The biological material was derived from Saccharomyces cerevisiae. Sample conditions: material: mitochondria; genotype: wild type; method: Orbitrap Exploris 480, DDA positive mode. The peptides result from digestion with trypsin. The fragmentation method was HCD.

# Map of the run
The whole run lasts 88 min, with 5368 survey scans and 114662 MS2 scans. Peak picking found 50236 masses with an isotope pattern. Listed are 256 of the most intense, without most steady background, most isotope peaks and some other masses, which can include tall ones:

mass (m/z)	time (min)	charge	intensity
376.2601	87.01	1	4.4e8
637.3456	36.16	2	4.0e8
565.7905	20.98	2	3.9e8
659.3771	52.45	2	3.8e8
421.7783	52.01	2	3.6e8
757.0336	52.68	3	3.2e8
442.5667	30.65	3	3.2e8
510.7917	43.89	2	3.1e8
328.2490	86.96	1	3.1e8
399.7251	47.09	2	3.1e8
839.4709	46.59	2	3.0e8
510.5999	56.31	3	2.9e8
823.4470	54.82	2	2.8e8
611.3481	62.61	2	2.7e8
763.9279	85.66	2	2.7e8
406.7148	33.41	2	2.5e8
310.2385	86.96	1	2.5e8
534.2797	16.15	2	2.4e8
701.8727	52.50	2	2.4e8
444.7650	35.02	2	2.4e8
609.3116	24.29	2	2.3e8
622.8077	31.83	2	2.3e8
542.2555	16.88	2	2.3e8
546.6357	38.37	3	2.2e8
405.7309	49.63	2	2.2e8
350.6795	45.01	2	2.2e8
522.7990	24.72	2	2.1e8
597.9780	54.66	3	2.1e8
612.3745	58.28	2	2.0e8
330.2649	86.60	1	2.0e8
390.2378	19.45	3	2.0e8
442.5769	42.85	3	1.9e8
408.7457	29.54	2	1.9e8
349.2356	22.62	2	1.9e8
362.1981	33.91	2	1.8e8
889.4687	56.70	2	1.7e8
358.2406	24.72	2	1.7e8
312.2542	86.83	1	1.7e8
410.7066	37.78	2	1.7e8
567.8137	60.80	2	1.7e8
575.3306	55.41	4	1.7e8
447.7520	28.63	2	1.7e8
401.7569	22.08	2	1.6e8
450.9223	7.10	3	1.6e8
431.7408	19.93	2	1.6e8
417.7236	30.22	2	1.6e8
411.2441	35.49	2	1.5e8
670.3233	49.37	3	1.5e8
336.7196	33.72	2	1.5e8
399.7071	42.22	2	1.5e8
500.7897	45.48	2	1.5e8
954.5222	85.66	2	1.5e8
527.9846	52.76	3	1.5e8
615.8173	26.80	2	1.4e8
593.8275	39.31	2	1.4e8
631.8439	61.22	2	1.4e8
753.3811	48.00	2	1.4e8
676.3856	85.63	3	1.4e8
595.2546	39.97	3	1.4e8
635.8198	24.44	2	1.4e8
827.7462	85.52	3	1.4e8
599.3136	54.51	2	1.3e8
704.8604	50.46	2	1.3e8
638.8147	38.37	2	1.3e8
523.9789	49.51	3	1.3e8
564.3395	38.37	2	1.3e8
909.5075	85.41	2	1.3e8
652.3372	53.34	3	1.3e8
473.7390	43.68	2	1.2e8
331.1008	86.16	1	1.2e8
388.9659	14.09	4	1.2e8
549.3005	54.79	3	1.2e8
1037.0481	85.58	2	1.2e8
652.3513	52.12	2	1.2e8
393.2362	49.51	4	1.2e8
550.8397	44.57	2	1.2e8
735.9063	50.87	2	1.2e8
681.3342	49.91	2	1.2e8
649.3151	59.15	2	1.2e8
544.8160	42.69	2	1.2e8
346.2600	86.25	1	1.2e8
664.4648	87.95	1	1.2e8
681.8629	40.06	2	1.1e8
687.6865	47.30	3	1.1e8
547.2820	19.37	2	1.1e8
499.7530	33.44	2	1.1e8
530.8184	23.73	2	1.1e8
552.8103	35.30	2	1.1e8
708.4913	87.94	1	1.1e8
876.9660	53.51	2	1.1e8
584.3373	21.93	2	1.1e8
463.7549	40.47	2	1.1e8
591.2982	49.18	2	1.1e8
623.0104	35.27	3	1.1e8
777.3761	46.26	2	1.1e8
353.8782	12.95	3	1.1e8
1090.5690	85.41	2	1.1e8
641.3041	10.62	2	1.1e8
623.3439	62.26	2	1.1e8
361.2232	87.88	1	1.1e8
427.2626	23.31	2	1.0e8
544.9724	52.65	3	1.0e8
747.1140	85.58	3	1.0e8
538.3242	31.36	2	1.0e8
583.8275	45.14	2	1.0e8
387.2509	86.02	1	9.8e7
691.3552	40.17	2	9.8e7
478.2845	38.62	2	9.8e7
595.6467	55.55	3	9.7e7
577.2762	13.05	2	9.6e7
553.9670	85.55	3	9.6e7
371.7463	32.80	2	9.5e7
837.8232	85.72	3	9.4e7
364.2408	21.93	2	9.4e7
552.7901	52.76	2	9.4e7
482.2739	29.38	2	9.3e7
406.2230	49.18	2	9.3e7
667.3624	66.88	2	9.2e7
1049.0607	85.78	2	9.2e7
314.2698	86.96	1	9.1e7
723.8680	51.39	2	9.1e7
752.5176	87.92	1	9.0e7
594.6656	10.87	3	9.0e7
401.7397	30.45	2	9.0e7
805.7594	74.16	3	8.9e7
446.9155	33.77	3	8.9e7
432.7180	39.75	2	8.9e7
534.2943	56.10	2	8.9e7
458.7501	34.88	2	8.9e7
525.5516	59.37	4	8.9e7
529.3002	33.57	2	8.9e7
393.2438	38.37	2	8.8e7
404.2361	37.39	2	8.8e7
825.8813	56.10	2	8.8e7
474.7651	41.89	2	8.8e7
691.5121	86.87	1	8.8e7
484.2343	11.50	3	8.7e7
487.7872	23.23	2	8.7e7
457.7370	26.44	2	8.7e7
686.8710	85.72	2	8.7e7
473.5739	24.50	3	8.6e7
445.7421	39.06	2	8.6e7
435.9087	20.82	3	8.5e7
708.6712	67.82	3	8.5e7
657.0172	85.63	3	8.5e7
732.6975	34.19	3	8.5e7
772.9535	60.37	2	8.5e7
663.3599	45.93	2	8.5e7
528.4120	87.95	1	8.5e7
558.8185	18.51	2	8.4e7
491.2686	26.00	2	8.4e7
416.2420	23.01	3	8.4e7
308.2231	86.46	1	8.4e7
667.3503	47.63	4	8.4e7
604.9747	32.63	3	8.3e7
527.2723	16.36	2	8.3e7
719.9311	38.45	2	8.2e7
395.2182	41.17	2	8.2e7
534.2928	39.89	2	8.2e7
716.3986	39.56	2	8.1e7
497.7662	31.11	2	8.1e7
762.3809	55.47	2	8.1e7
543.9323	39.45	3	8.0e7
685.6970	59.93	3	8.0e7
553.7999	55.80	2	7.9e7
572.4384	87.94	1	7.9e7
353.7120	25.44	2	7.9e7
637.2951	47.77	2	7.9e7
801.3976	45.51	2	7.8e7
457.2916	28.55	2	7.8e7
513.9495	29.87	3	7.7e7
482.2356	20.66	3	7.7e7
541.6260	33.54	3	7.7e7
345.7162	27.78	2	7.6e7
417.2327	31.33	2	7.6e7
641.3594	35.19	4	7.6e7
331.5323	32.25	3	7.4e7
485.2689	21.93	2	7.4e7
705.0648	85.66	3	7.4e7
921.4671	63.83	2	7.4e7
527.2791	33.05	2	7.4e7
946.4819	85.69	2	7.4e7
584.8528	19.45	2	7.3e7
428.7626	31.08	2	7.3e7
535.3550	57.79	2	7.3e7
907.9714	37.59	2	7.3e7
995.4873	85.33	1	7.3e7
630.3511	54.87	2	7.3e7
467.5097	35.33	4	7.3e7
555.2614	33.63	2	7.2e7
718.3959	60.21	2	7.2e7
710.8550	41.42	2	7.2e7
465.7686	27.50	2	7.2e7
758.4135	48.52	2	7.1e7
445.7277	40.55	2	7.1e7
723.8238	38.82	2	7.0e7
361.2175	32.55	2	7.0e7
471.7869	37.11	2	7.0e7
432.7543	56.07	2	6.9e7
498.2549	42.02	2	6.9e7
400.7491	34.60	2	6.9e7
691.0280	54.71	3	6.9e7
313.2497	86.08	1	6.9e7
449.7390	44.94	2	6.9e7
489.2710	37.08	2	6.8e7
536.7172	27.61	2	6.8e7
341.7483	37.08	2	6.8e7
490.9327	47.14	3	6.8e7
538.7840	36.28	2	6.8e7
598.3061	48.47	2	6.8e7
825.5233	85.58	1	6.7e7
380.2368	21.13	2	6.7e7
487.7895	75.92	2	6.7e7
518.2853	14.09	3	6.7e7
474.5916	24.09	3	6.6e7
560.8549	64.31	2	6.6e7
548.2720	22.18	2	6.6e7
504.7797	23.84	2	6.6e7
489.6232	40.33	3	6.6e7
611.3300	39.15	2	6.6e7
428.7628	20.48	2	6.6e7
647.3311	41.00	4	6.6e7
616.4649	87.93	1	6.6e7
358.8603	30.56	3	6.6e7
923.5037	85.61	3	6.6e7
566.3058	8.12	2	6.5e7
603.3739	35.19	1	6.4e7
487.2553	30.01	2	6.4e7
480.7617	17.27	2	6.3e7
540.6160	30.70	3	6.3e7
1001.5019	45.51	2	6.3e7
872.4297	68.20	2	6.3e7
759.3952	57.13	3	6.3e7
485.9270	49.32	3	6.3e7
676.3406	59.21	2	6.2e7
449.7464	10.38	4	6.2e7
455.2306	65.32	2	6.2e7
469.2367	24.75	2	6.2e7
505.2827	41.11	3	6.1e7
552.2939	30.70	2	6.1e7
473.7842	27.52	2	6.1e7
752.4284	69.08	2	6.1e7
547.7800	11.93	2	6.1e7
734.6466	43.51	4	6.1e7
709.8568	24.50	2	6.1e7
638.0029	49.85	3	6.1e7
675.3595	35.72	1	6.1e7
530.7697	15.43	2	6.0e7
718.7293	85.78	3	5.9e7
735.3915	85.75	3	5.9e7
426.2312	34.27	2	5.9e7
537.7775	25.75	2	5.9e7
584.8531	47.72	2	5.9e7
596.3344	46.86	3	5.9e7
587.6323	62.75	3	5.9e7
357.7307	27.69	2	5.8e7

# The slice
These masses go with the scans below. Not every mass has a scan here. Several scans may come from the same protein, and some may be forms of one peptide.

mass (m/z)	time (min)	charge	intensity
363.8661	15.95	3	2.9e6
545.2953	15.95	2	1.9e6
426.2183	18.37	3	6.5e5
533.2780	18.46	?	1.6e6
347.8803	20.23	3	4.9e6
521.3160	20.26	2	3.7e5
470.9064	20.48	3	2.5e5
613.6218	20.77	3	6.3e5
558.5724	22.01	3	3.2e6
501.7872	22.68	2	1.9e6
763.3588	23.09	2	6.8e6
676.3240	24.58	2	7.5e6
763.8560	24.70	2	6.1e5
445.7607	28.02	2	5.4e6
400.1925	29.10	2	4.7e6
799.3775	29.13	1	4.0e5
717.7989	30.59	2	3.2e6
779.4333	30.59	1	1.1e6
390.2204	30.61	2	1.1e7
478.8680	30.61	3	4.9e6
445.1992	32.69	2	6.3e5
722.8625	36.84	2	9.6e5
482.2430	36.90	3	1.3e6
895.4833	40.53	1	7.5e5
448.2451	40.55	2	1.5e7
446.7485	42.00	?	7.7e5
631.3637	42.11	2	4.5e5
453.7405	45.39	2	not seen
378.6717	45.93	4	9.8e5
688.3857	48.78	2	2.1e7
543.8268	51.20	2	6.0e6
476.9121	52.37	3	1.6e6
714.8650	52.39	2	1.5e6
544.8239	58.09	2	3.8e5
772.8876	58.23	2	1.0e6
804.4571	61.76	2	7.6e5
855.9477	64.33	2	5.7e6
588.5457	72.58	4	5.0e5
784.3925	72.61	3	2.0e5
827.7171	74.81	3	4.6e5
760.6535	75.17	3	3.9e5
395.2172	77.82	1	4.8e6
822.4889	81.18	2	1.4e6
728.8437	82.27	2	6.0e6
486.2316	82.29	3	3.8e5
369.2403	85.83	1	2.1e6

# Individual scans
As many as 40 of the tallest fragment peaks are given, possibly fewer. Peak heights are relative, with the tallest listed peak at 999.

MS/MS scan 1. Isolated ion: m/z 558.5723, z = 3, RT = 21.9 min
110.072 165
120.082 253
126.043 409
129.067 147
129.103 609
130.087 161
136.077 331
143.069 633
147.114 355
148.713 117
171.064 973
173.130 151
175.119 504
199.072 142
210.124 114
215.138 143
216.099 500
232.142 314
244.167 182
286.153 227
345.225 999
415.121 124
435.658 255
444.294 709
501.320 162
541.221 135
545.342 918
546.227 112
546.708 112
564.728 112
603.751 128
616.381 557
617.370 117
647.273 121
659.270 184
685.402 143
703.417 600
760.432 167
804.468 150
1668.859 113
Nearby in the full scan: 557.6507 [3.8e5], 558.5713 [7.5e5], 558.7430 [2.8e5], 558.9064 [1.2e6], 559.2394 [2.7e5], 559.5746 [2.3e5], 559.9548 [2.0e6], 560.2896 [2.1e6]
Explained peaks: none
Candidate: no confident match

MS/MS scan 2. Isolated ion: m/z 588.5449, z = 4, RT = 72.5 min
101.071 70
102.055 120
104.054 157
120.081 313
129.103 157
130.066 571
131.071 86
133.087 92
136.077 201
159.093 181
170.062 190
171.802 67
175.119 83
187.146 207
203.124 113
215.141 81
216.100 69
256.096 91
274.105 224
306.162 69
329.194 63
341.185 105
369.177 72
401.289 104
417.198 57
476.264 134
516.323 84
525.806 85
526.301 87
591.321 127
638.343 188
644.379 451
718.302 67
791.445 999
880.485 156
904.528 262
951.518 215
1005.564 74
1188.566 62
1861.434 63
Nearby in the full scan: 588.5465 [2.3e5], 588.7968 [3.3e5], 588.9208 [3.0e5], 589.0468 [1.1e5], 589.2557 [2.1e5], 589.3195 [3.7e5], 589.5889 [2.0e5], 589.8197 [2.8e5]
Explained peaks: [(638.343, "y5"), (880.485, "y8"), (951.518, "y9"), (476.264, "y9(2+)"), (525.806, "y10(2+)"), (591.321, "y11(2+)"), (129.103, "y1-18"), (417.198, "b3-18"), (306.162, "a2"), (102.055, "Imm-E"), (104.054, "Imm-M"), (120.081, "Imm-F"), (159.093, "Imm-W")]
Candidate: WFTLFENTMMVAGGKPHWAK
Posterior probability: 0.90
Source protein: D-arabinono-1,4-lactone oxidase (ALO1, P54783)
Apparently also in the isolation window: GDTLFQDLIR (2+), giving y1 175.119, b3 274.105, y3 401.289, y5 644.379, y6 791.445, y7 904.528

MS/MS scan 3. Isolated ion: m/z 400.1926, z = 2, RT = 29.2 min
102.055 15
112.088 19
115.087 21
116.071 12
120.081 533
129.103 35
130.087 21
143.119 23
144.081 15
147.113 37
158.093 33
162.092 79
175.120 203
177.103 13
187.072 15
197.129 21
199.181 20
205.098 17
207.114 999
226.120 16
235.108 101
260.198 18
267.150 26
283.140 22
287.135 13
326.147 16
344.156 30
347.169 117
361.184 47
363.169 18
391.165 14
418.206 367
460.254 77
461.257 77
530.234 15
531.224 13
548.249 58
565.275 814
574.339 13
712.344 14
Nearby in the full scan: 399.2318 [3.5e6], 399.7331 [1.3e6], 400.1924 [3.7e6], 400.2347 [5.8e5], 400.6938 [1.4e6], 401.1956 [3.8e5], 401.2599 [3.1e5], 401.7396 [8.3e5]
Explained peaks: [(175.120, "y1"), (361.184, "y3"), (418.206, "y4"), (565.275, "y5"), (283.140, "y5(2+)"), (712.344, "y6"), (235.108, "b2"), (158.093, "y1-17"), (287.135, "y2-17"), (344.156, "y3-17"), (548.249, "y5-17"), (207.114, "a2"), (177.103, "internal-FG-28"), (187.072, "internal-GE"), (205.098, "internal-FG"), (391.165, "internal-FGGE"), (102.055, "Imm-E"), (112.088, "Imm-R-17"), (120.081, "Imm-F")]
Candidate: SFFGGER
Posterior probability: 0.99
Source protein: Small ribosomal subunit protein mS41 (FYV4, P38783)

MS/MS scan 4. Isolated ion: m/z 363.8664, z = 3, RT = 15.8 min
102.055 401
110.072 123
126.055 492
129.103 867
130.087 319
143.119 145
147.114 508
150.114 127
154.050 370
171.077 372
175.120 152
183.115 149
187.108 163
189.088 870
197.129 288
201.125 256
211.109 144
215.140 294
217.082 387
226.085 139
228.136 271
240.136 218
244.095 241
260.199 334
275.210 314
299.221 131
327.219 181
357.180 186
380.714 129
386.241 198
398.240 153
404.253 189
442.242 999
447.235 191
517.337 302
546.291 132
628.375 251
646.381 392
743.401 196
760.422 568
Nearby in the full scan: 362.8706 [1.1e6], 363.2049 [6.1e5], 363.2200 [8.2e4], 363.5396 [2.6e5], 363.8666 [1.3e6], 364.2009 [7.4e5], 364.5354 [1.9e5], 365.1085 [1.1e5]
Explained peaks: [(147.114, "y1"), (275.210, "y2"), (404.253, "y3"), (517.337, "y4"), (646.381, "y5"), (760.422, "y6"), (380.714, "y6(2+)"), (217.082, "b2"), (129.103, "y1-18"), (130.087, "y1-17"), (386.241, "y3-18"), (628.375, "y5-18"), (743.401, "y6-17"), (189.088, "a2"), (357.180, "internal-ELN"), (102.055, "Imm-E")]
Candidate: SELNELEKK
Posterior probability: 0.99
Source protein: Large ribosomal subunit protein mL46 (MRPL17, P36528)

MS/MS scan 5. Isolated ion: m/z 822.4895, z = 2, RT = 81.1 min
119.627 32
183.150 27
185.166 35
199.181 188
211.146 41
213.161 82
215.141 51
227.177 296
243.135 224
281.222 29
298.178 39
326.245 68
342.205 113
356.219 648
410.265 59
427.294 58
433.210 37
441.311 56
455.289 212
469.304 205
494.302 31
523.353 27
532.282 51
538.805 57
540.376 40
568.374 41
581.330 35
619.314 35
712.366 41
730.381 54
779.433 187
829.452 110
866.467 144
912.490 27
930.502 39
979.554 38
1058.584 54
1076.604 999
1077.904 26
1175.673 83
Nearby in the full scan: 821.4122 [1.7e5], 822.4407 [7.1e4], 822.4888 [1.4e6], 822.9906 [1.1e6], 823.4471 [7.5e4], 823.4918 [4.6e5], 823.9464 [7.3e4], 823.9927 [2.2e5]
Explained peaks: [(494.302, "y4"), (581.330, "y5"), (779.433, "y7"), (866.467, "y8"), (979.554, "y9"), (1076.604, "y10"), (538.805, "y10(2+)"), (1175.673, "y11"), (227.177, "b2"), (356.219, "b3"), (469.304, "b4"), (568.374, "b5"), (1058.584, "y10-18"), (199.181, "a2"), (441.311, "a4"), (540.376, "a5"), (183.150, "internal-PL-28"), (185.166, "internal-LV-28"), (211.146, "internal-PL"), (213.161, "internal-LV"), (215.141, "internal-LE-28"), (243.135, "internal-LE"), (298.178, "internal-PLS"), (342.205, "internal-ELV"), (433.210, "internal-PTSF"), (455.289, "internal-LELV"), (532.282, "internal-PTSFV")]
Candidate: ILELVPLSPTSFVTK
Posterior probability: 0.99
Source protein: Peroxisomal acyl-coenzyme A thioester hydrolase 1 (TES1, P41903)

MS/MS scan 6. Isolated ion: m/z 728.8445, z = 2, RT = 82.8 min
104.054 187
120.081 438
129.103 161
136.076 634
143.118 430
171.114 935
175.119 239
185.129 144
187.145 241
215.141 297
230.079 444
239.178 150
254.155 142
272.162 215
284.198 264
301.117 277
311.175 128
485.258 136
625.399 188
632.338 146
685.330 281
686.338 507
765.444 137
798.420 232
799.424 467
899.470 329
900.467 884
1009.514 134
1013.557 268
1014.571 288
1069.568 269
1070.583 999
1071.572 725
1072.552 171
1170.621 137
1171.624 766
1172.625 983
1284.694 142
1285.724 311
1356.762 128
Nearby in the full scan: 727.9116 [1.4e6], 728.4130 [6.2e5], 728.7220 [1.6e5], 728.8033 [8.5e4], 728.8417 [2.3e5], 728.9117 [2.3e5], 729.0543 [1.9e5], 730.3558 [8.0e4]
Explained peaks: [(765.444, "y6"), (1009.514, "y8"), (230.079, "b2"), (301.117, "b3"), (129.103, "y1-18"), (120.081, "Imm-F")]
Candidate: NDAFEDFAWLTK
Posterior probability: 0.90
Source protein: Large ribosomal subunit protein mL46 (MRPL17, P36528)
Apparently also in the isolation window: VALTGLTIAEYFR (2+), giving b2 171.114, y1 175.119, b3 284.198, y5 685.330, y6 798.420, y9 1069.568, y10 1170.621

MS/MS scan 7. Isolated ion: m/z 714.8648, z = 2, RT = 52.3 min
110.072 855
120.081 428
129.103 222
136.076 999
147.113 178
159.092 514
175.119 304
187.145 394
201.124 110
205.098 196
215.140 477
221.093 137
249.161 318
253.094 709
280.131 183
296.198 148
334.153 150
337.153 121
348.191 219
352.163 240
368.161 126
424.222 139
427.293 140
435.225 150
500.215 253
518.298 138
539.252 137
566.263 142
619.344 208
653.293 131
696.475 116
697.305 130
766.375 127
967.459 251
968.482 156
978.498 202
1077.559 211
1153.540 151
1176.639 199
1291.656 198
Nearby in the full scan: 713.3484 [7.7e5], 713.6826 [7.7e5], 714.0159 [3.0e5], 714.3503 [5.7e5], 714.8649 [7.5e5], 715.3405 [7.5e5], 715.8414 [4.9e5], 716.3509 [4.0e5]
Explained peaks: [(147.113, "y1"), (348.191, "y4"), (518.298, "y6"), (619.344, "y7"), (978.498, "y10"), (1077.559, "y11"), (1176.639, "y12"), (1291.656, "y13"), (253.094, "b2"), (352.163, "b3"), (566.263, "b5"), (697.305, "b6"), (129.103, "y1-18"), (334.153, "b3-18"), (110.072, "Imm-H")]
Candidate: HDVVDMITGIGGSK
Posterior probability: 0.99
Source protein: Glycine dehydrogenase (decarboxylating), mitochondrial (GCV2, P49095)

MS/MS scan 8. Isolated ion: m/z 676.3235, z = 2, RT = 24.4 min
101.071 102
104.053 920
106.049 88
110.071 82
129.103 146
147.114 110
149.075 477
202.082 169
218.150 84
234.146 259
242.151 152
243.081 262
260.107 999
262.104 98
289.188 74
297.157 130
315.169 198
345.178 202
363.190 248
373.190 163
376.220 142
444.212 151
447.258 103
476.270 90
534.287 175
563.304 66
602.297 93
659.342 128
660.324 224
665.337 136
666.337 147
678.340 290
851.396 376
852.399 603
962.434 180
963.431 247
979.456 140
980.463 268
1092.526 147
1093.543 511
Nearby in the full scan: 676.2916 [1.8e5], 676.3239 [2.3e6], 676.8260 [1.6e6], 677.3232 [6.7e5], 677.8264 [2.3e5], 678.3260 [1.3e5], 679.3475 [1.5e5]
Explained peaks: [(147.114, "y1"), (218.150, "y2"), (289.188, "y3"), (376.220, "y4"), (447.258, "y5"), (534.287, "y6"), (665.337, "y7"), (851.396, "y9"), (979.456, "y10"), (1092.526, "y11"), (260.107, "b2"), (373.190, "b3"), (129.103, "y1-18"), (962.434, "y10-17"), (602.297, "y12-17(2+)"), (243.081, "b2-17"), (242.151, "internal-QL"), (101.071, "Imm-Q"), (104.053, "Imm-M")]
Candidate: MQLQGEMSASAAK
Posterior probability: 0.99
Source protein: Mitochondrial oxaloacetate transport protein (OAC1, P32332)

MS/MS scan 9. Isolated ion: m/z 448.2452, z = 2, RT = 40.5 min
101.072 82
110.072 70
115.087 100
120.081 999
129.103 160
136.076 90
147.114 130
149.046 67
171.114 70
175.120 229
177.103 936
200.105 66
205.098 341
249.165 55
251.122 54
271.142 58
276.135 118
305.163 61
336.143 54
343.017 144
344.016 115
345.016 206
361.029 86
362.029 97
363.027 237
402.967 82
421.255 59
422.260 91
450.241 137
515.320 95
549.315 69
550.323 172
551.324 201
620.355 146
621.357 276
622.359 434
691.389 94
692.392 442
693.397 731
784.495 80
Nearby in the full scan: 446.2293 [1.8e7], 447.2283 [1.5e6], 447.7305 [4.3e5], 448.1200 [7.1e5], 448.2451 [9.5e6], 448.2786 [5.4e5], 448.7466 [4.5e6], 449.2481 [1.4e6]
Explained peaks: [(175.120, "y1"), (421.255, "y3"), (549.315, "y4"), (620.355, "y5"), (691.389, "y6"), (205.098, "b2"), (276.135, "b3"), (305.163, "y2-17"), (177.103, "a2"), (271.142, "internal-AAQ"), (101.072, "Imm-Q"), (120.081, "Imm-F")]
Candidate: GFAAQVFR
Posterior probability: 0.99
Source protein: Mitochondrial oxaloacetate transport protein (OAC1, P32332)

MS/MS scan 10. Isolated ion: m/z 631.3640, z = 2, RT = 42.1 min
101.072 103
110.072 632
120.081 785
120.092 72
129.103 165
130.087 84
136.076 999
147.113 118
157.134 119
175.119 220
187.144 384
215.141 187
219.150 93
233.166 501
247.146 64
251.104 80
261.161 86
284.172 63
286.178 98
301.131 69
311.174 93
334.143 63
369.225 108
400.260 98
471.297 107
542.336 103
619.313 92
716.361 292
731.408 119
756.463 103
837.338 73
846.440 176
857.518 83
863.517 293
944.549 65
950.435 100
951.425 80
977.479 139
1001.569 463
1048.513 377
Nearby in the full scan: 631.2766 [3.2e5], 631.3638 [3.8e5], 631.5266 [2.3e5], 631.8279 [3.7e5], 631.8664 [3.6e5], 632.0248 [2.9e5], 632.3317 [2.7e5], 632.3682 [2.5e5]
Explained peaks: [(147.113, "y1"), (400.260, "y4"), (471.297, "y5"), (542.336, "y6"), (756.463, "y8"), (857.518, "y9"), (944.549, "y10"), (1001.569, "y11"), (261.161, "b2"), (129.103, "y1-18"), (130.087, "y1-17"), (233.166, "a2"), (286.178, "internal-TLA"), (120.081, "Imm-F")]
Candidate: FLGSTTLAAGPVK
Posterior probability: 0.99
Source protein: D-arabinono-1,4-lactone oxidase (ALO1, P54783)

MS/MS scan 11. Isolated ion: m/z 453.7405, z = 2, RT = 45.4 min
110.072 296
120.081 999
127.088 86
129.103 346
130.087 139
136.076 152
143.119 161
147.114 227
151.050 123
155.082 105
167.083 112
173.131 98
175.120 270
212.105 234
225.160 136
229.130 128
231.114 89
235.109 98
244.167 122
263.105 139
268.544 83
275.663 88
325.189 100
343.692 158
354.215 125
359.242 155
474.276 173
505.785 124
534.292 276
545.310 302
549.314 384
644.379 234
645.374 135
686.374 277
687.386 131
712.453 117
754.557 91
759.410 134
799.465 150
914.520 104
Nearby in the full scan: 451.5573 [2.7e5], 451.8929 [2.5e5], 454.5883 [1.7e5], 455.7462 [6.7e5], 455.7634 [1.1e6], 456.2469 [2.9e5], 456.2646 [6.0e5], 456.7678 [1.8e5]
Explained peaks: [(175.120, "y1"), (359.242, "y3"), (474.276, "y4"), (545.310, "y5"), (644.379, "y6"), (759.410, "y7"), (263.105, "b2"), (229.130, "y4-17(2+)"), (235.109, "a2"), (120.081, "Imm-F")]
Candidate: FDVADAIR
Posterior probability: 0.99
Source protein: Uncharacterized transporter ESBP6 (ESBP6, P53918)

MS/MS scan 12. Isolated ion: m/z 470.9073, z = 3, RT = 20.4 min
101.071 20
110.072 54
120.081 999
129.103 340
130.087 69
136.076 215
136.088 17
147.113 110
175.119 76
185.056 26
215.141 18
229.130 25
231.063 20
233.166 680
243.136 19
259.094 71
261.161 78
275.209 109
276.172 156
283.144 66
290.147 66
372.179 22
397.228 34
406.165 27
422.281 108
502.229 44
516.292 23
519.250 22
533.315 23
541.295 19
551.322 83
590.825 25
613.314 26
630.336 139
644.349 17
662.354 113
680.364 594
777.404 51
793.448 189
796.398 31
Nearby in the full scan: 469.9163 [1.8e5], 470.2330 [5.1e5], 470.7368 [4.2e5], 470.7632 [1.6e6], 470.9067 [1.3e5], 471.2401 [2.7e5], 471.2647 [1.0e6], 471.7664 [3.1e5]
Explained peaks: [(175.119, "y1"), (290.147, "y2"), (502.229, "y4"), (541.295, "y9(2+)"), (590.825, "y10(2+)"), (231.063, "b2"), (796.398, "b7")]
Candidate: DDVNRPVIPN[Deamidated]DR
Posterior probability: 0.70
Source protein: Large ribosomal subunit protein mL46 (MRPL17, P36528), if the peptide is right

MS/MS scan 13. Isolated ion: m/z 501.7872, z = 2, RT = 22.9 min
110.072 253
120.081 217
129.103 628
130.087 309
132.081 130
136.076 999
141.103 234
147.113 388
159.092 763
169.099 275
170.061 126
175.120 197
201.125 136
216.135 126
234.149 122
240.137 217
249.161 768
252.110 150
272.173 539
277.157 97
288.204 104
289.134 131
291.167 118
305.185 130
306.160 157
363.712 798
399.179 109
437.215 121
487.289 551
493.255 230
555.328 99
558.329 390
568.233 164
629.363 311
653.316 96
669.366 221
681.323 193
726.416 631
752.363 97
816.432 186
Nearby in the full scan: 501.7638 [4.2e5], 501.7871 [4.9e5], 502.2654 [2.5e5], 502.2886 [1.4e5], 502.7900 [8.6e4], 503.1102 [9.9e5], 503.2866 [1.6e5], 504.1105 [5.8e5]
Explained peaks: [(147.113, "y1"), (234.149, "y2"), (291.167, "y3"), (487.289, "y5"), (558.329, "y6"), (629.363, "y7"), (726.416, "y8"), (363.712, "y8(2+)"), (277.157, "b2"), (129.103, "y1-18"), (130.087, "y1-17"), (216.135, "y2-18"), (249.161, "a2"), (141.103, "internal-PA-28"), (169.099, "internal-PA"), (240.137, "internal-PAA"), (136.076, "Imm-Y")]
Candidate: YLPAAPVGSK
Posterior probability: 0.99
Source protein: Peroxisomal acyl-coenzyme A thioester hydrolase 1 (TES1, P41903)

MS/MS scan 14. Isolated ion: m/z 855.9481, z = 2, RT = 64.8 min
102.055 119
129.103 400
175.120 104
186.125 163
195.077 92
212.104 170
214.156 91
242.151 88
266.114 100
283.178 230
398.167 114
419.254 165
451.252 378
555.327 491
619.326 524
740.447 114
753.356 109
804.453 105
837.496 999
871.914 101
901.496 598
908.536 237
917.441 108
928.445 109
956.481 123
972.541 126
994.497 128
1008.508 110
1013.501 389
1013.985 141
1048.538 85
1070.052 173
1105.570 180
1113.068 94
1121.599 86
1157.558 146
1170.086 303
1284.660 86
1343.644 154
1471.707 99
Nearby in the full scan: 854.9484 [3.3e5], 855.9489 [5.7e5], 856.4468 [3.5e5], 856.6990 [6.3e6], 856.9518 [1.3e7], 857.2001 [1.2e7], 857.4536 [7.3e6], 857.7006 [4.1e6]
Explained peaks: [(175.120, "y1"), (1008.508, "y9"), (1121.599, "y10"), (1284.660, "y11"), (994.497, "b9")]
Candidate: GLNAAYIYQIGLN[Deamidated]GSR
Posterior probability: 0.45
Source protein: Mitochondrial oxaloacetate transport protein (OAC1, P32332), if the peptide is right

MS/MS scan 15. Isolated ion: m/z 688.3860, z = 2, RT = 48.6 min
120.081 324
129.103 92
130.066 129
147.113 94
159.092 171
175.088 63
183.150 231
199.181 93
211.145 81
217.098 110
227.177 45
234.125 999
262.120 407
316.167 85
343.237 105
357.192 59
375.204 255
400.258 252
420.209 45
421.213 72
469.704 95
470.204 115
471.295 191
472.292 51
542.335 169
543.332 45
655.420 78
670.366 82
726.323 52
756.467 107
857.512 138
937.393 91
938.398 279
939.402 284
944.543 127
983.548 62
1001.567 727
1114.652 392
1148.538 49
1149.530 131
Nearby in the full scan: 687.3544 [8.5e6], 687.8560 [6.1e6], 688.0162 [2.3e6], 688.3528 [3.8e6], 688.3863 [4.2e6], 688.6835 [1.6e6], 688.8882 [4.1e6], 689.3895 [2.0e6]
Relative to scan 10, this peptide measures about 114.04 Da heavier. The peaks in common include scan 10's y1, y4, y5, y6, y8, y9, y10 and y11. Moved by the same mass: scan 10's b2 to 375.204 (b3 here).
Explained peaks: [(147.113, "y1"), (343.237, "y3"), (400.258, "y4"), (471.295, "y5"), (542.335, "y6"), (655.420, "y7"), (756.467, "y8"), (857.512, "y9"), (944.543, "y10"), (1001.567, "y11"), (1114.652, "y12"), (262.120, "b2"), (375.204, "b3"), (129.103, "y1-18"), (983.548, "y11-18"), (357.192, "b3-18"), (234.125, "a2"), (120.081, "Imm-F")]
Candidate: NFLGSTTLAAGPVK
Posterior probability: 0.99
Source protein: D-arabinono-1,4-lactone oxidase (ALO1, P54783)

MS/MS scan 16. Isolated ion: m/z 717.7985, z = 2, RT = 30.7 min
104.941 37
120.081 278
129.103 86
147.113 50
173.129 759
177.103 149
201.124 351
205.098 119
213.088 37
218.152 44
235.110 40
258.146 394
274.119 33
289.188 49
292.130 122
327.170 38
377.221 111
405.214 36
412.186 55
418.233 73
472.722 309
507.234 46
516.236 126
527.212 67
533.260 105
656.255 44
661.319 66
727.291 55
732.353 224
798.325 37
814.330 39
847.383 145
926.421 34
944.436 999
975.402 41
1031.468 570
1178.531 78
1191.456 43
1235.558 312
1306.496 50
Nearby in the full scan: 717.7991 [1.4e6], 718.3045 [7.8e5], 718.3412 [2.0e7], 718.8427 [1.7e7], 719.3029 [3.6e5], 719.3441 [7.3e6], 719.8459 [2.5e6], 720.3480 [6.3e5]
Explained peaks: [(975.402, "y7"), (1191.456, "y9"), (1306.496, "y10"), (327.170, "b3-18"), (120.081, "Imm-F")]
Candidate: KDTDYDDFEMR
Posterior probability: 0.90
Source protein: D-arabinono-1,4-lactone oxidase (ALO1, P54783)

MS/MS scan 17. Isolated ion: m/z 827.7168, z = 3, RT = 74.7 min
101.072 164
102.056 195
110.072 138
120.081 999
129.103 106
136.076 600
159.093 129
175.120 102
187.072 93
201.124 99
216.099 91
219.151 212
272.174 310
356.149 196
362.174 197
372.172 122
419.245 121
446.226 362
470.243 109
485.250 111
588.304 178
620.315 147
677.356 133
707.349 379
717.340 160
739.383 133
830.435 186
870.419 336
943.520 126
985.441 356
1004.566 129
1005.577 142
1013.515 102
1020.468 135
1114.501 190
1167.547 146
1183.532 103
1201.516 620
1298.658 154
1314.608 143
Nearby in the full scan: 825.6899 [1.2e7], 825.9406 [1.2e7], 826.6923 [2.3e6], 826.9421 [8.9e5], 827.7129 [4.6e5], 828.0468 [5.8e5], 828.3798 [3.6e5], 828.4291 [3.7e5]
Explained peaks: [(175.120, "y1"), (272.174, "y2"), (419.245, "y3"), (620.315, "y5"), (707.349, "y6"), (870.419, "y7"), (985.441, "y8"), (1114.501, "y9"), (1201.516, "y10"), (1314.608, "y11"), (362.174, "b3"), (1020.468, "b9"), (1167.547, "b10"), (1183.532, "y10-18"), (219.151, "a2"), (201.124, "internal-LS"), (216.099, "internal-SQ"), (101.072, "Imm-Q"), (102.056, "Imm-E"), (120.081, "Imm-F"), (136.076, "Imm-Y")]
Candidate: VFDIENSSQFLSEDYSNSFPR
Posterior probability: 0.99
Source protein: Glycine dehydrogenase (decarboxylating), mitochondrial (GCV2, P49095)

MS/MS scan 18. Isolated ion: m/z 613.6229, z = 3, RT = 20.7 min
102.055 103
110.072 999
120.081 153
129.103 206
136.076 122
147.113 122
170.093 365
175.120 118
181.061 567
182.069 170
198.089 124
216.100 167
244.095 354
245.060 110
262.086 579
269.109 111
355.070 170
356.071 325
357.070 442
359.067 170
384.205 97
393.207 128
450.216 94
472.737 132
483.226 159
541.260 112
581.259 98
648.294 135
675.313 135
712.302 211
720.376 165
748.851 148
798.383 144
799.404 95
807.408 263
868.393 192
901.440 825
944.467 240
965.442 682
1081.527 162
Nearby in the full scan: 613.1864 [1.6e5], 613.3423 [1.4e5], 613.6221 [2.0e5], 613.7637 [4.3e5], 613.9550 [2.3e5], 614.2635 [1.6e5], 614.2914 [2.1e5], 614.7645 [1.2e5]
Explained peaks: [(175.120, "y1"), (720.376, "y6"), (807.408, "y7"), (944.467, "y8"), (472.737, "y8(2+)"), (1081.527, "y9"), (675.313, "y11(2+)"), (748.851, "y12(2+)"), (798.383, "y13(2+)"), (244.095, "b2"), (216.100, "a2"), (384.205, "internal-VFH"), (102.055, "Imm-E"), (110.072, "Imm-H"), (120.081, "Imm-F")]
Candidate: NEVFHMHHSETAMLR
Posterior probability: 0.99
Source protein: Glycine dehydrogenase (decarboxylating), mitochondrial (GCV2, P49095)

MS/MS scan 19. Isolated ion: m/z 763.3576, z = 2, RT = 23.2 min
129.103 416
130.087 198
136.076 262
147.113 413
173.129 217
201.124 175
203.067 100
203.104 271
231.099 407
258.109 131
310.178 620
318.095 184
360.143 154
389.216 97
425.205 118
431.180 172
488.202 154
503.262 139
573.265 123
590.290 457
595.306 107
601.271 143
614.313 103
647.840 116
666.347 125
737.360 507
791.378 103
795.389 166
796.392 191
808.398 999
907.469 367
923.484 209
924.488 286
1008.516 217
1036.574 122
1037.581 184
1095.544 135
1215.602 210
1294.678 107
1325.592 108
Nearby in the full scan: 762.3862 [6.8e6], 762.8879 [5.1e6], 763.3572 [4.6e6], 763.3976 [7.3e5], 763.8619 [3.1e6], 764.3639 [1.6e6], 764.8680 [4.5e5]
Explained peaks: [(147.113, "y1"), (389.216, "y3"), (503.262, "y4"), (590.290, "y5"), (737.360, "y6"), (808.398, "y7"), (907.469, "y8"), (1008.516, "y9"), (1095.544, "y10"), (1325.592, "y12"), (201.124, "b2"), (431.180, "b4"), (129.103, "y1-18"), (130.087, "y1-17"), (573.265, "y5-17"), (791.378, "y7-17"), (173.129, "a2"), (203.067, "internal-SD"), (318.095, "internal-SDD")]
Candidate: LSDDSTVAFSNNQK
Posterior probability: 0.90
Source protein: Large ribosomal subunit protein mL46 (MRPL17, P36528)
Apparently also in the isolation window: TEEQLKEAGIDYK (2+), giving b2 231.099, y2 310.178, b3 360.143, y3 425.205, b4 488.202, y6 666.347, y7 795.389, y8 923.484, y9 1036.574

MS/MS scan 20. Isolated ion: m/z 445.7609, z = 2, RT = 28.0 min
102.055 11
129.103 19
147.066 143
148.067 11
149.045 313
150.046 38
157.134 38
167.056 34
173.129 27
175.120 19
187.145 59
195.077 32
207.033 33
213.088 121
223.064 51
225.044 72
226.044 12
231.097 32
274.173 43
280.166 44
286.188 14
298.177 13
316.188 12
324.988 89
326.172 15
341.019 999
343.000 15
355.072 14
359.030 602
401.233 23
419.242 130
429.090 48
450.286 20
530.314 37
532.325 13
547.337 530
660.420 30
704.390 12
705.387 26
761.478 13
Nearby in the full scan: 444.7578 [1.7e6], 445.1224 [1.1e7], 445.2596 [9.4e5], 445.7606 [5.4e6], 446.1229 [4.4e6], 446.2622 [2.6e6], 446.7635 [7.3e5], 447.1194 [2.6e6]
Explained peaks: [(450.286, "y3"), (547.337, "y4"), (274.173, "y4(2+)"), (660.420, "y5"), (761.478, "y6"), (231.097, "b2"), (129.103, "y1-18"), (286.188, "y2-17"), (530.314, "y4-17"), (213.088, "b2-18"), (326.172, "b3-18"), (102.055, "a1"), (316.188, "a3"), (401.233, "internal-PFR")]
Candidate: [Acetyl]-STIPFRK
Posterior probability: 0.99
Source protein: D-arabinono-1,4-lactone oxidase (ALO1, P54783)

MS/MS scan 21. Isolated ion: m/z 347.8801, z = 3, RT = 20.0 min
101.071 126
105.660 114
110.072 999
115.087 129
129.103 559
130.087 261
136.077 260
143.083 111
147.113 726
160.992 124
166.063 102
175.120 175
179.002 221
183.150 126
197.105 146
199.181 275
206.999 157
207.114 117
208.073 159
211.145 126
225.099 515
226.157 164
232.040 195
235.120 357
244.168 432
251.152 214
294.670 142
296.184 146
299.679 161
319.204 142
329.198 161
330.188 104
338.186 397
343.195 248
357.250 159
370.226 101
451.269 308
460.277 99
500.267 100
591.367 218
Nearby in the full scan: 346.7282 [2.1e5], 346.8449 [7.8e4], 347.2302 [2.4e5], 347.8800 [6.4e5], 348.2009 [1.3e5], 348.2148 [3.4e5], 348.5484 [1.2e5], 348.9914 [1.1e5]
Explained peaks: [(147.113, "y1"), (244.168, "y2"), (357.250, "y3"), (591.367, "y5"), (296.184, "y5(2+)"), (225.099, "b2"), (338.186, "b3"), (451.269, "b4"), (343.195, "b6(2+)"), (129.103, "y1-18"), (130.087, "y1-17"), (226.157, "y2-18"), (197.105, "a2"), (183.150, "internal-IP-28"), (211.145, "internal-IP"), (235.120, "internal-PH"), (251.152, "internal-HL"), (110.072, "Imm-H")]
Candidate: SHLIPHLPK
Posterior probability: 0.99
Source protein: Glycine dehydrogenase (decarboxylating), mitochondrial (GCV2, P49095)

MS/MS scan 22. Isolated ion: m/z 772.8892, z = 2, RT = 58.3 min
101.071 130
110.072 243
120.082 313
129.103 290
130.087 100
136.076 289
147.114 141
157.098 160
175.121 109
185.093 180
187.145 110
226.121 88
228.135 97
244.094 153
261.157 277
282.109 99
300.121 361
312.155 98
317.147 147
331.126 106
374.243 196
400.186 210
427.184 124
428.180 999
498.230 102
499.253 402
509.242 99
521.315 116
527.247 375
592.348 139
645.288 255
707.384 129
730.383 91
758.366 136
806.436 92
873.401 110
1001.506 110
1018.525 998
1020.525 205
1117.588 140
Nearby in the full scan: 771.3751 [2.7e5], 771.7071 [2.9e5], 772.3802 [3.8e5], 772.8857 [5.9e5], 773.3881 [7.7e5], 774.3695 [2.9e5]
Explained peaks: [(147.114, "y1"), (261.157, "y2"), (374.243, "y3"), (521.315, "y4"), (592.348, "y5"), (707.384, "y6"), (806.436, "y7"), (1018.525, "y9"), (1117.588, "y10"), (185.093, "b2"), (300.121, "b3"), (428.180, "b4"), (527.247, "b5"), (129.103, "y1-18"), (130.087, "y1-17"), (1001.506, "y9-17"), (282.109, "b3-18"), (509.242, "b5-18"), (157.098, "a2"), (400.186, "a4"), (499.253, "a5"), (228.135, "internal-QV"), (244.094, "internal-DQ"), (312.155, "internal-VPD"), (331.126, "internal-SDQ"), (427.184, "internal-PDVD"), (645.288, "internal-PDVDAF"), (101.071, "Imm-Q"), (120.082, "Imm-F")]
Candidate: PSDQVPDVDAFLNK
Posterior probability: 0.99
Source protein: Small ribosomal subunit protein mS41 (FYV4, P38783)

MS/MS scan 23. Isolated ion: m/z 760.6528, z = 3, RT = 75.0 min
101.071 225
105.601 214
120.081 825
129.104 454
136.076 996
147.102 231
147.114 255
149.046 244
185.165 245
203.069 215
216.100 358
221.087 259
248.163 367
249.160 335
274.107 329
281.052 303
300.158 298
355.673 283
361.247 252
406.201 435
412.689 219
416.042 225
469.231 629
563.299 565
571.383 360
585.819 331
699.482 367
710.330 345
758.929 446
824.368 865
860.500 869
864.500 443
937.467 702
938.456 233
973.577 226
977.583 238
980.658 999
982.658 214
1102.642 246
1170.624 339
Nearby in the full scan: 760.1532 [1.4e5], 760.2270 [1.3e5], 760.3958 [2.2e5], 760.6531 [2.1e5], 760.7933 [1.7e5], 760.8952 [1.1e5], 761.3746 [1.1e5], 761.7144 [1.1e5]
Explained peaks: none
Candidate: none found

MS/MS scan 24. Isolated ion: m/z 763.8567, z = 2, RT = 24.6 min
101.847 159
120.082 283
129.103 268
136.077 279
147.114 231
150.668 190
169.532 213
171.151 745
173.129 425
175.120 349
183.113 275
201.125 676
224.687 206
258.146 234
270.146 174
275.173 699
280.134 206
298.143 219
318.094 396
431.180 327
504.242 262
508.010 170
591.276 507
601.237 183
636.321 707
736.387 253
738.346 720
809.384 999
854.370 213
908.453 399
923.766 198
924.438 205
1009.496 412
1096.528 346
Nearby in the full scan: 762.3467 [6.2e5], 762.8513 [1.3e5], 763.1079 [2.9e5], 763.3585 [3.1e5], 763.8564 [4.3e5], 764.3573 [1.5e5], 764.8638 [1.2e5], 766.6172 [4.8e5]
Compared with scan 19, the neutral mass is about 1.00 Da heavier. Recurring here: scan 19's b2, b4 and y1. Moved by the same mass: that scan's y5 to 591.276, y6 to 738.346, y7 to 809.384, y8 to 908.453, y9 to 1009.496.
Explained peaks: [(147.114, "y1"), (275.173, "y2"), (504.242, "y4"), (591.276, "y5"), (738.346, "y6"), (809.384, "y7"), (908.453, "y8"), (1009.496, "y9"), (1096.528, "y10"), (201.125, "b2"), (431.180, "b4"), (129.103, "y1-18"), (258.146, "y2-17"), (183.113, "b2-18"), (298.143, "b3-18"), (173.129, "a2"), (318.094, "internal-SDD"), (120.082, "Imm-F")]
Candidate: LSDDSTVAFSNN[Deamidated]QK
Posterior probability: 0.95
Source protein: Large ribosomal subunit protein mL46 (MRPL17, P36528)

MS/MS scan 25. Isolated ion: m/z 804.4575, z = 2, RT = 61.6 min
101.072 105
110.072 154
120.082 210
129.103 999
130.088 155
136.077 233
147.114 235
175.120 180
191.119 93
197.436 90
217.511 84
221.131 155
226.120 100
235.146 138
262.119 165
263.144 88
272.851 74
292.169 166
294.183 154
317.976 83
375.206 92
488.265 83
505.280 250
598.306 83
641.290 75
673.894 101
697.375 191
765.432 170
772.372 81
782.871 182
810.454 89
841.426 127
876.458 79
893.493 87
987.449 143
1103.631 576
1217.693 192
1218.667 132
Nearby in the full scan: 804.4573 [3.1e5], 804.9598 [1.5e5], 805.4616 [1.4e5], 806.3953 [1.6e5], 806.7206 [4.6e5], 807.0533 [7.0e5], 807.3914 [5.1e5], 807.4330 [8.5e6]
Explained peaks: [(147.114, "y1"), (294.183, "y2"), (765.432, "y7"), (893.493, "y8"), (1103.631, "y10"), (1217.693, "y11"), (263.144, "b2"), (505.280, "b4"), (129.103, "y1-18"), (130.088, "y1-17"), (876.458, "y8-17"), (235.146, "a2"), (292.169, "internal-YK"), (598.306, "internal-PIQGMA"), (101.072, "Imm-Q"), (120.082, "Imm-F"), (136.077, "Imm-Y")]
Candidate: VYKNPIQGMAVIFK
Posterior probability: 0.99
Source protein: Mitochondrial oxaloacetate transport protein (OAC1, P32332)

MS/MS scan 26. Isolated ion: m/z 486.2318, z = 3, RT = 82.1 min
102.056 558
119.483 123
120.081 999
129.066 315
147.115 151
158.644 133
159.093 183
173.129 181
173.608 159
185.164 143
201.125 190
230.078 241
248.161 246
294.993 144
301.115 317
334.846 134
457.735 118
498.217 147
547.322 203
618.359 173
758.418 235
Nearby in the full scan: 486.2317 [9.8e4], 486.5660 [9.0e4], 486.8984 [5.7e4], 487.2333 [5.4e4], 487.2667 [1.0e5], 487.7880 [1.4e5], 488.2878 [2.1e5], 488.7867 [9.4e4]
Explained peaks: [(147.115, "y1"), (248.161, "y2"), (547.322, "y4"), (618.359, "y5"), (230.078, "b2"), (301.115, "b3"), (102.056, "Imm-E"), (120.081, "Imm-F"), (159.093, "Imm-W")]
Candidate: NDAFEDFAWLTK
Posterior probability: 0.99
Source protein: Large ribosomal subunit protein mL46 (MRPL17, P36528)

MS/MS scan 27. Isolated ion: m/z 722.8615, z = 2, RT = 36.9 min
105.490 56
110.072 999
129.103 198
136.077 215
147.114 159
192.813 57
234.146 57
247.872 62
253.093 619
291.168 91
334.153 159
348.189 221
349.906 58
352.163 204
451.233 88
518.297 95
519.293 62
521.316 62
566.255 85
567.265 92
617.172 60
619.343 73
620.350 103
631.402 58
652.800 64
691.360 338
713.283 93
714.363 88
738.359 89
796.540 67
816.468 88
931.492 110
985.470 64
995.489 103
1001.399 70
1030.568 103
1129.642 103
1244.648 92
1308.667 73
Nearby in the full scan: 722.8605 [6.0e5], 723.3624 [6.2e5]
Compared with scan 7, this peptide measures about 15.99 Da heavier. Shared peaks include scan 7's b2, b3, b5, y1, y4, y6 and y7.
Explained peaks: [(147.114, "y1"), (234.146, "y2"), (291.168, "y3"), (348.189, "y4"), (518.297, "y6"), (619.343, "y7"), (253.093, "b2"), (352.163, "b3"), (451.233, "b4"), (566.255, "b5"), (129.103, "y1-18"), (334.153, "b3-18"), (110.072, "Imm-H")]
Candidate: HDVVDM[Oxidation]ITGIGGSK
Posterior probability: 0.99
Source protein: Glycine dehydrogenase (decarboxylating), mitochondrial (GCV2, P49095)

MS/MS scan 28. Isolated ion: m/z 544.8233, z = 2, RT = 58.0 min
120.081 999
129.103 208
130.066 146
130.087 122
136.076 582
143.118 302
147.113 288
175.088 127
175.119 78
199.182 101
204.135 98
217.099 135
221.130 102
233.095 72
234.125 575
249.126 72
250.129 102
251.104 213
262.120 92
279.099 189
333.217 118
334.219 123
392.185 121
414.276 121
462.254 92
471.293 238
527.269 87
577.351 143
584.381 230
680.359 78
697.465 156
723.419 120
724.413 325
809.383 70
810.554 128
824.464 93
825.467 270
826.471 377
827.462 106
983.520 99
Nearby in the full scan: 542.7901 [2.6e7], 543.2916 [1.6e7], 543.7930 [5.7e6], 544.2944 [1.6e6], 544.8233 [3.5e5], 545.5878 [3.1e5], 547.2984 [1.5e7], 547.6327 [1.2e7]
Explained peaks: [(147.113, "y1"), (414.276, "y4"), (471.293, "y5"), (584.381, "y6"), (697.465, "y7"), (810.554, "y8"), (279.099, "b2"), (392.185, "b3"), (129.103, "y1-18"), (130.087, "y1-17"), (251.104, "a2"), (136.076, "Imm-Y")]
Candidate: YDLLLGPGIK
Posterior probability: 0.99
Source protein: Uncharacterized transporter ESBP6 (ESBP6, P53918)

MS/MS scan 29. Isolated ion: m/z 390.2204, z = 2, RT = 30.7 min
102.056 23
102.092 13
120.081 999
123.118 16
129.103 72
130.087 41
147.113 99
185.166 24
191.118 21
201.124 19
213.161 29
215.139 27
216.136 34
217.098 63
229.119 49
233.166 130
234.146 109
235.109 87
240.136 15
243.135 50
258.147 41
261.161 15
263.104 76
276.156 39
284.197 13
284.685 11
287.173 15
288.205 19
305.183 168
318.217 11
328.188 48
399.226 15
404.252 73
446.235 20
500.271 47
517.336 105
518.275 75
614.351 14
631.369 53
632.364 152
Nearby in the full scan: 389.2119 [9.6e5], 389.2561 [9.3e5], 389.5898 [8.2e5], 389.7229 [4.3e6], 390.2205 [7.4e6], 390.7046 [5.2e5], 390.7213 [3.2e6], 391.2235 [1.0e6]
Explained peaks: [(147.113, "y1"), (234.146, "y2"), (305.183, "y3"), (404.252, "y4"), (517.336, "y5"), (632.364, "y6"), (263.104, "b2"), (129.103, "y1-18"), (130.087, "y1-17"), (216.136, "y2-18"), (287.173, "y3-18"), (614.351, "y6-18"), (235.109, "a2"), (185.166, "internal-LV-28"), (201.124, "internal-DL-28"), (213.161, "internal-LV"), (229.119, "internal-DL"), (240.136, "internal-VAS-18"), (258.147, "internal-VAS"), (284.197, "internal-LVA"), (328.188, "internal-DLV"), (399.226, "internal-DLVA"), (120.081, "Imm-F")]
Candidate: FDLVASK
Posterior probability: 0.99
Source protein: Large ribosomal subunit protein mL46 (MRPL17, P36528)

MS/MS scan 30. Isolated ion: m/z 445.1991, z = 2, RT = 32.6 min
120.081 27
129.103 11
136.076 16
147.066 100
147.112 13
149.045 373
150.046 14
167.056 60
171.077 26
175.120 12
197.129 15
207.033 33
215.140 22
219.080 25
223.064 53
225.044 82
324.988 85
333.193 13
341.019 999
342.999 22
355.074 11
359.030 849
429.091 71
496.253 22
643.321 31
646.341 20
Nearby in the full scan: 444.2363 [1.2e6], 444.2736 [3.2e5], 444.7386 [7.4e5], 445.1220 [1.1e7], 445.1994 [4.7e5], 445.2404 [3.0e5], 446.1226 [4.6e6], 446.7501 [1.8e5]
Explained peaks: [(175.120, "y1"), (333.193, "y3"), (496.253, "y4"), (643.321, "y5"), (219.080, "a2"), (120.081, "Imm-F"), (136.076, "Imm-Y")]
Candidate: DMFYSAR
Posterior probability: 0.90
Source protein: Peroxisomal acyl-coenzyme A thioester hydrolase 1 (TES1, P41903)

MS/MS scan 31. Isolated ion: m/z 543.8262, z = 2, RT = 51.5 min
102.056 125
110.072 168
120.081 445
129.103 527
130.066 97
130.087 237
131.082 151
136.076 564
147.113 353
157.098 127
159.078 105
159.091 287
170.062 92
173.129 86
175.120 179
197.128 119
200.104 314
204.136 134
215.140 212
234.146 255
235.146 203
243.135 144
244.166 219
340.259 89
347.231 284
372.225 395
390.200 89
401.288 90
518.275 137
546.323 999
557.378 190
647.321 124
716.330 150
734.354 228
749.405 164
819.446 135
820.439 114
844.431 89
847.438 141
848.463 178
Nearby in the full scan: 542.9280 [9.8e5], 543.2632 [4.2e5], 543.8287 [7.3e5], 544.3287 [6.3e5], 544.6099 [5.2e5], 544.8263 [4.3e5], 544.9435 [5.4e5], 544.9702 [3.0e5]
Explained peaks: [(147.113, "y1"), (204.136, "y2"), (372.225, "y4"), (129.103, "y1-18"), (130.087, "y1-17")]
Candidate: KLKDVMPAGK
Posterior probability: 0.50
Source protein: L-2-aminoadipate reductase (LYS2, P07702), if the peptide is right

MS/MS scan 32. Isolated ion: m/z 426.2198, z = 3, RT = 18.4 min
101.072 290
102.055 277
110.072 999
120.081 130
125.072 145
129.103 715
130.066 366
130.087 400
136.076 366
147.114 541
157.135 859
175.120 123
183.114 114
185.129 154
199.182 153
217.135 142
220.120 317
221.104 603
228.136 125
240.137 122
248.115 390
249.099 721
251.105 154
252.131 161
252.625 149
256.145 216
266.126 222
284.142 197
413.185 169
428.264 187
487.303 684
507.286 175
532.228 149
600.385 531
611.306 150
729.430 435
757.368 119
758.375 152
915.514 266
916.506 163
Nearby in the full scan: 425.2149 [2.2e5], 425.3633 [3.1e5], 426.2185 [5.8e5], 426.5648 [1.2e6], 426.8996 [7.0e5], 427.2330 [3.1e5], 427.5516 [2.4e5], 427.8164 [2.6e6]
Explained peaks: [(147.114, "y1"), (413.185, "b4"), (129.103, "y1-18"), (130.087, "y1-17"), (101.072, "Imm-Q"), (110.072, "Imm-H"), (120.081, "Imm-F")]
Candidate: HSSTFTARNQK
Posterior probability: 0.60
Source protein: Transposon Ty2-C Gag-Pol polyprotein (TY2B-C, P25384) (or a close relative), if the peptide is right

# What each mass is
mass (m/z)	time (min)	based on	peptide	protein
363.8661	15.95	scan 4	SELNELEKK	MRPL17
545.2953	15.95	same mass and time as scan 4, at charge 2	SELNELEKK	MRPL17
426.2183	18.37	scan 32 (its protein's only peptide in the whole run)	HSSTFTARNQK (uncertain)	TY2B-C (or a close relative), if the peptide is right (rests on one peptide)
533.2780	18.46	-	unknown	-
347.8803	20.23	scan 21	SHLIPHLPK	GCV2
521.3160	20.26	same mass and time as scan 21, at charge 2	SHLIPHLPK	GCV2
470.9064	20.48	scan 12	DDVNRPVIPN[Deamidated]DR (uncertain)	MRPL17, if the peptide is right
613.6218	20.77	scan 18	NEVFHMHHSETAMLR	GCV2
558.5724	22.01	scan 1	unknown	-
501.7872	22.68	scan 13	YLPAAPVGSK	TES1
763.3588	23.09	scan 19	LSDDSTVAFSNNQK	MRPL17
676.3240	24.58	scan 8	MQLQGEMSASAAK	OAC1
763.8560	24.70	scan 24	LSDDSTVAFSNN[Deamidated]QK	MRPL17
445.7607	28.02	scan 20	[Acetyl]-STIPFRK	ALO1
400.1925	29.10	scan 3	SFFGGER	FYV4
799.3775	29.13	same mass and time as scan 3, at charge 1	SFFGGER	FYV4
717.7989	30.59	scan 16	KDTDYDDFEMR	ALO1
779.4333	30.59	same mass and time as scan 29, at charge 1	FDLVASK	MRPL17
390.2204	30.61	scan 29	FDLVASK	MRPL17
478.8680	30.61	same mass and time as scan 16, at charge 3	KDTDYDDFEMR	ALO1
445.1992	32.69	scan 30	DMFYSAR	TES1
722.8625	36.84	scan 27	HDVVDM[Oxidation]ITGIGGSK	GCV2
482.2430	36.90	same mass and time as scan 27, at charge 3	HDVVDM[Oxidation]ITGIGGSK	GCV2
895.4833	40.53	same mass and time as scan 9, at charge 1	GFAAQVFR	OAC1
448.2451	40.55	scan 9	GFAAQVFR	OAC1
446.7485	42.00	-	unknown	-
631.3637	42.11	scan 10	FLGSTTLAAGPVK	ALO1
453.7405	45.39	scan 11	FDVADAIR	ESBP6
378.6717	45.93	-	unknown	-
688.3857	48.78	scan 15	NFLGSTTLAAGPVK	ALO1
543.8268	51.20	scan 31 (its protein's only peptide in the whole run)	KLKDVMPAGK (uncertain)	LYS2, if the peptide is right (rests on one peptide)
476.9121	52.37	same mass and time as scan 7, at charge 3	HDVVDMITGIGGSK	GCV2
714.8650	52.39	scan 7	HDVVDMITGIGGSK	GCV2
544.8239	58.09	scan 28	YDLLLGPGIK	ESBP6
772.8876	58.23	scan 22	PSDQVPDVDAFLNK	FYV4
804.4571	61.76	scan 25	VYKNPIQGMAVIFK	OAC1
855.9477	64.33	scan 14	GLNAAYIYQIGLN[Deamidated]GSR (only a guess)	OAC1, if the peptide is right
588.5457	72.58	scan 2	WFTLFENTMMVAGGKPHWAK	ALO1
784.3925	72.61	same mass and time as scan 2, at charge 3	WFTLFENTMMVAGGKPHWAK	ALO1
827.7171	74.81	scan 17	VFDIENSSQFLSEDYSNSFPR	GCV2
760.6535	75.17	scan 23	unknown	-
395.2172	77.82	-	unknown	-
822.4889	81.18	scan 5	ILELVPLSPTSFVTK	TES1
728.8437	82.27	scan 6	NDAFEDFAWLTK	MRPL17
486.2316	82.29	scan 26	NDAFEDFAWLTK	MRPL17
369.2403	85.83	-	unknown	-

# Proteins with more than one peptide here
- Scans 2, 10, 15, 16 and 20: 5 peptides of D-arabinono-1,4-lactone oxidase (ALO1, P54783). These scans cover residues 2-8 and 432-476 of its 526 residues.
- Scans 3 and 22: 2 peptides of Small ribosomal subunit protein mS41 (FYV4, P38783). These scans cover residues 34-47 and 109-115 of its 130 residues.
- Scans 4, 6, 19, 24, 26 and 29: 4 peptides of Large ribosomal subunit protein mL46 (MRPL17, P36528). These scans cover residues 39-47, 116-129 and 241-259 of its 281 residues. Scan 12 may belong here too.
- Scans 5, 13 and 30: 3 peptides of Peroxisomal acyl-coenzyme A thioester hydrolase 1 (TES1, P41903). These scans cover residues 14-38 and 196-202 of its 349 residues.
- Scans 7, 17, 18, 21 and 27: 4 peptides of Glycine dehydrogenase (decarboxylating), mitochondrial (GCV2, P49095). These scans cover residues 510-530, 541-555 and 793-815 of its 1034 residues.
- Scans 8, 9 and 25: 3 peptides of Mitochondrial oxaloacetate transport protein (OAC1, P32332). These scans cover residues 50-76 and 287-294 of its 324 residues. Scan 14 may belong here too.
- Scans 11 and 28: 2 peptides of Uncharacterized transporter ESBP6 (ESBP6, P53918). These scans cover residues 99-106 and 652-661 of its 673 residues.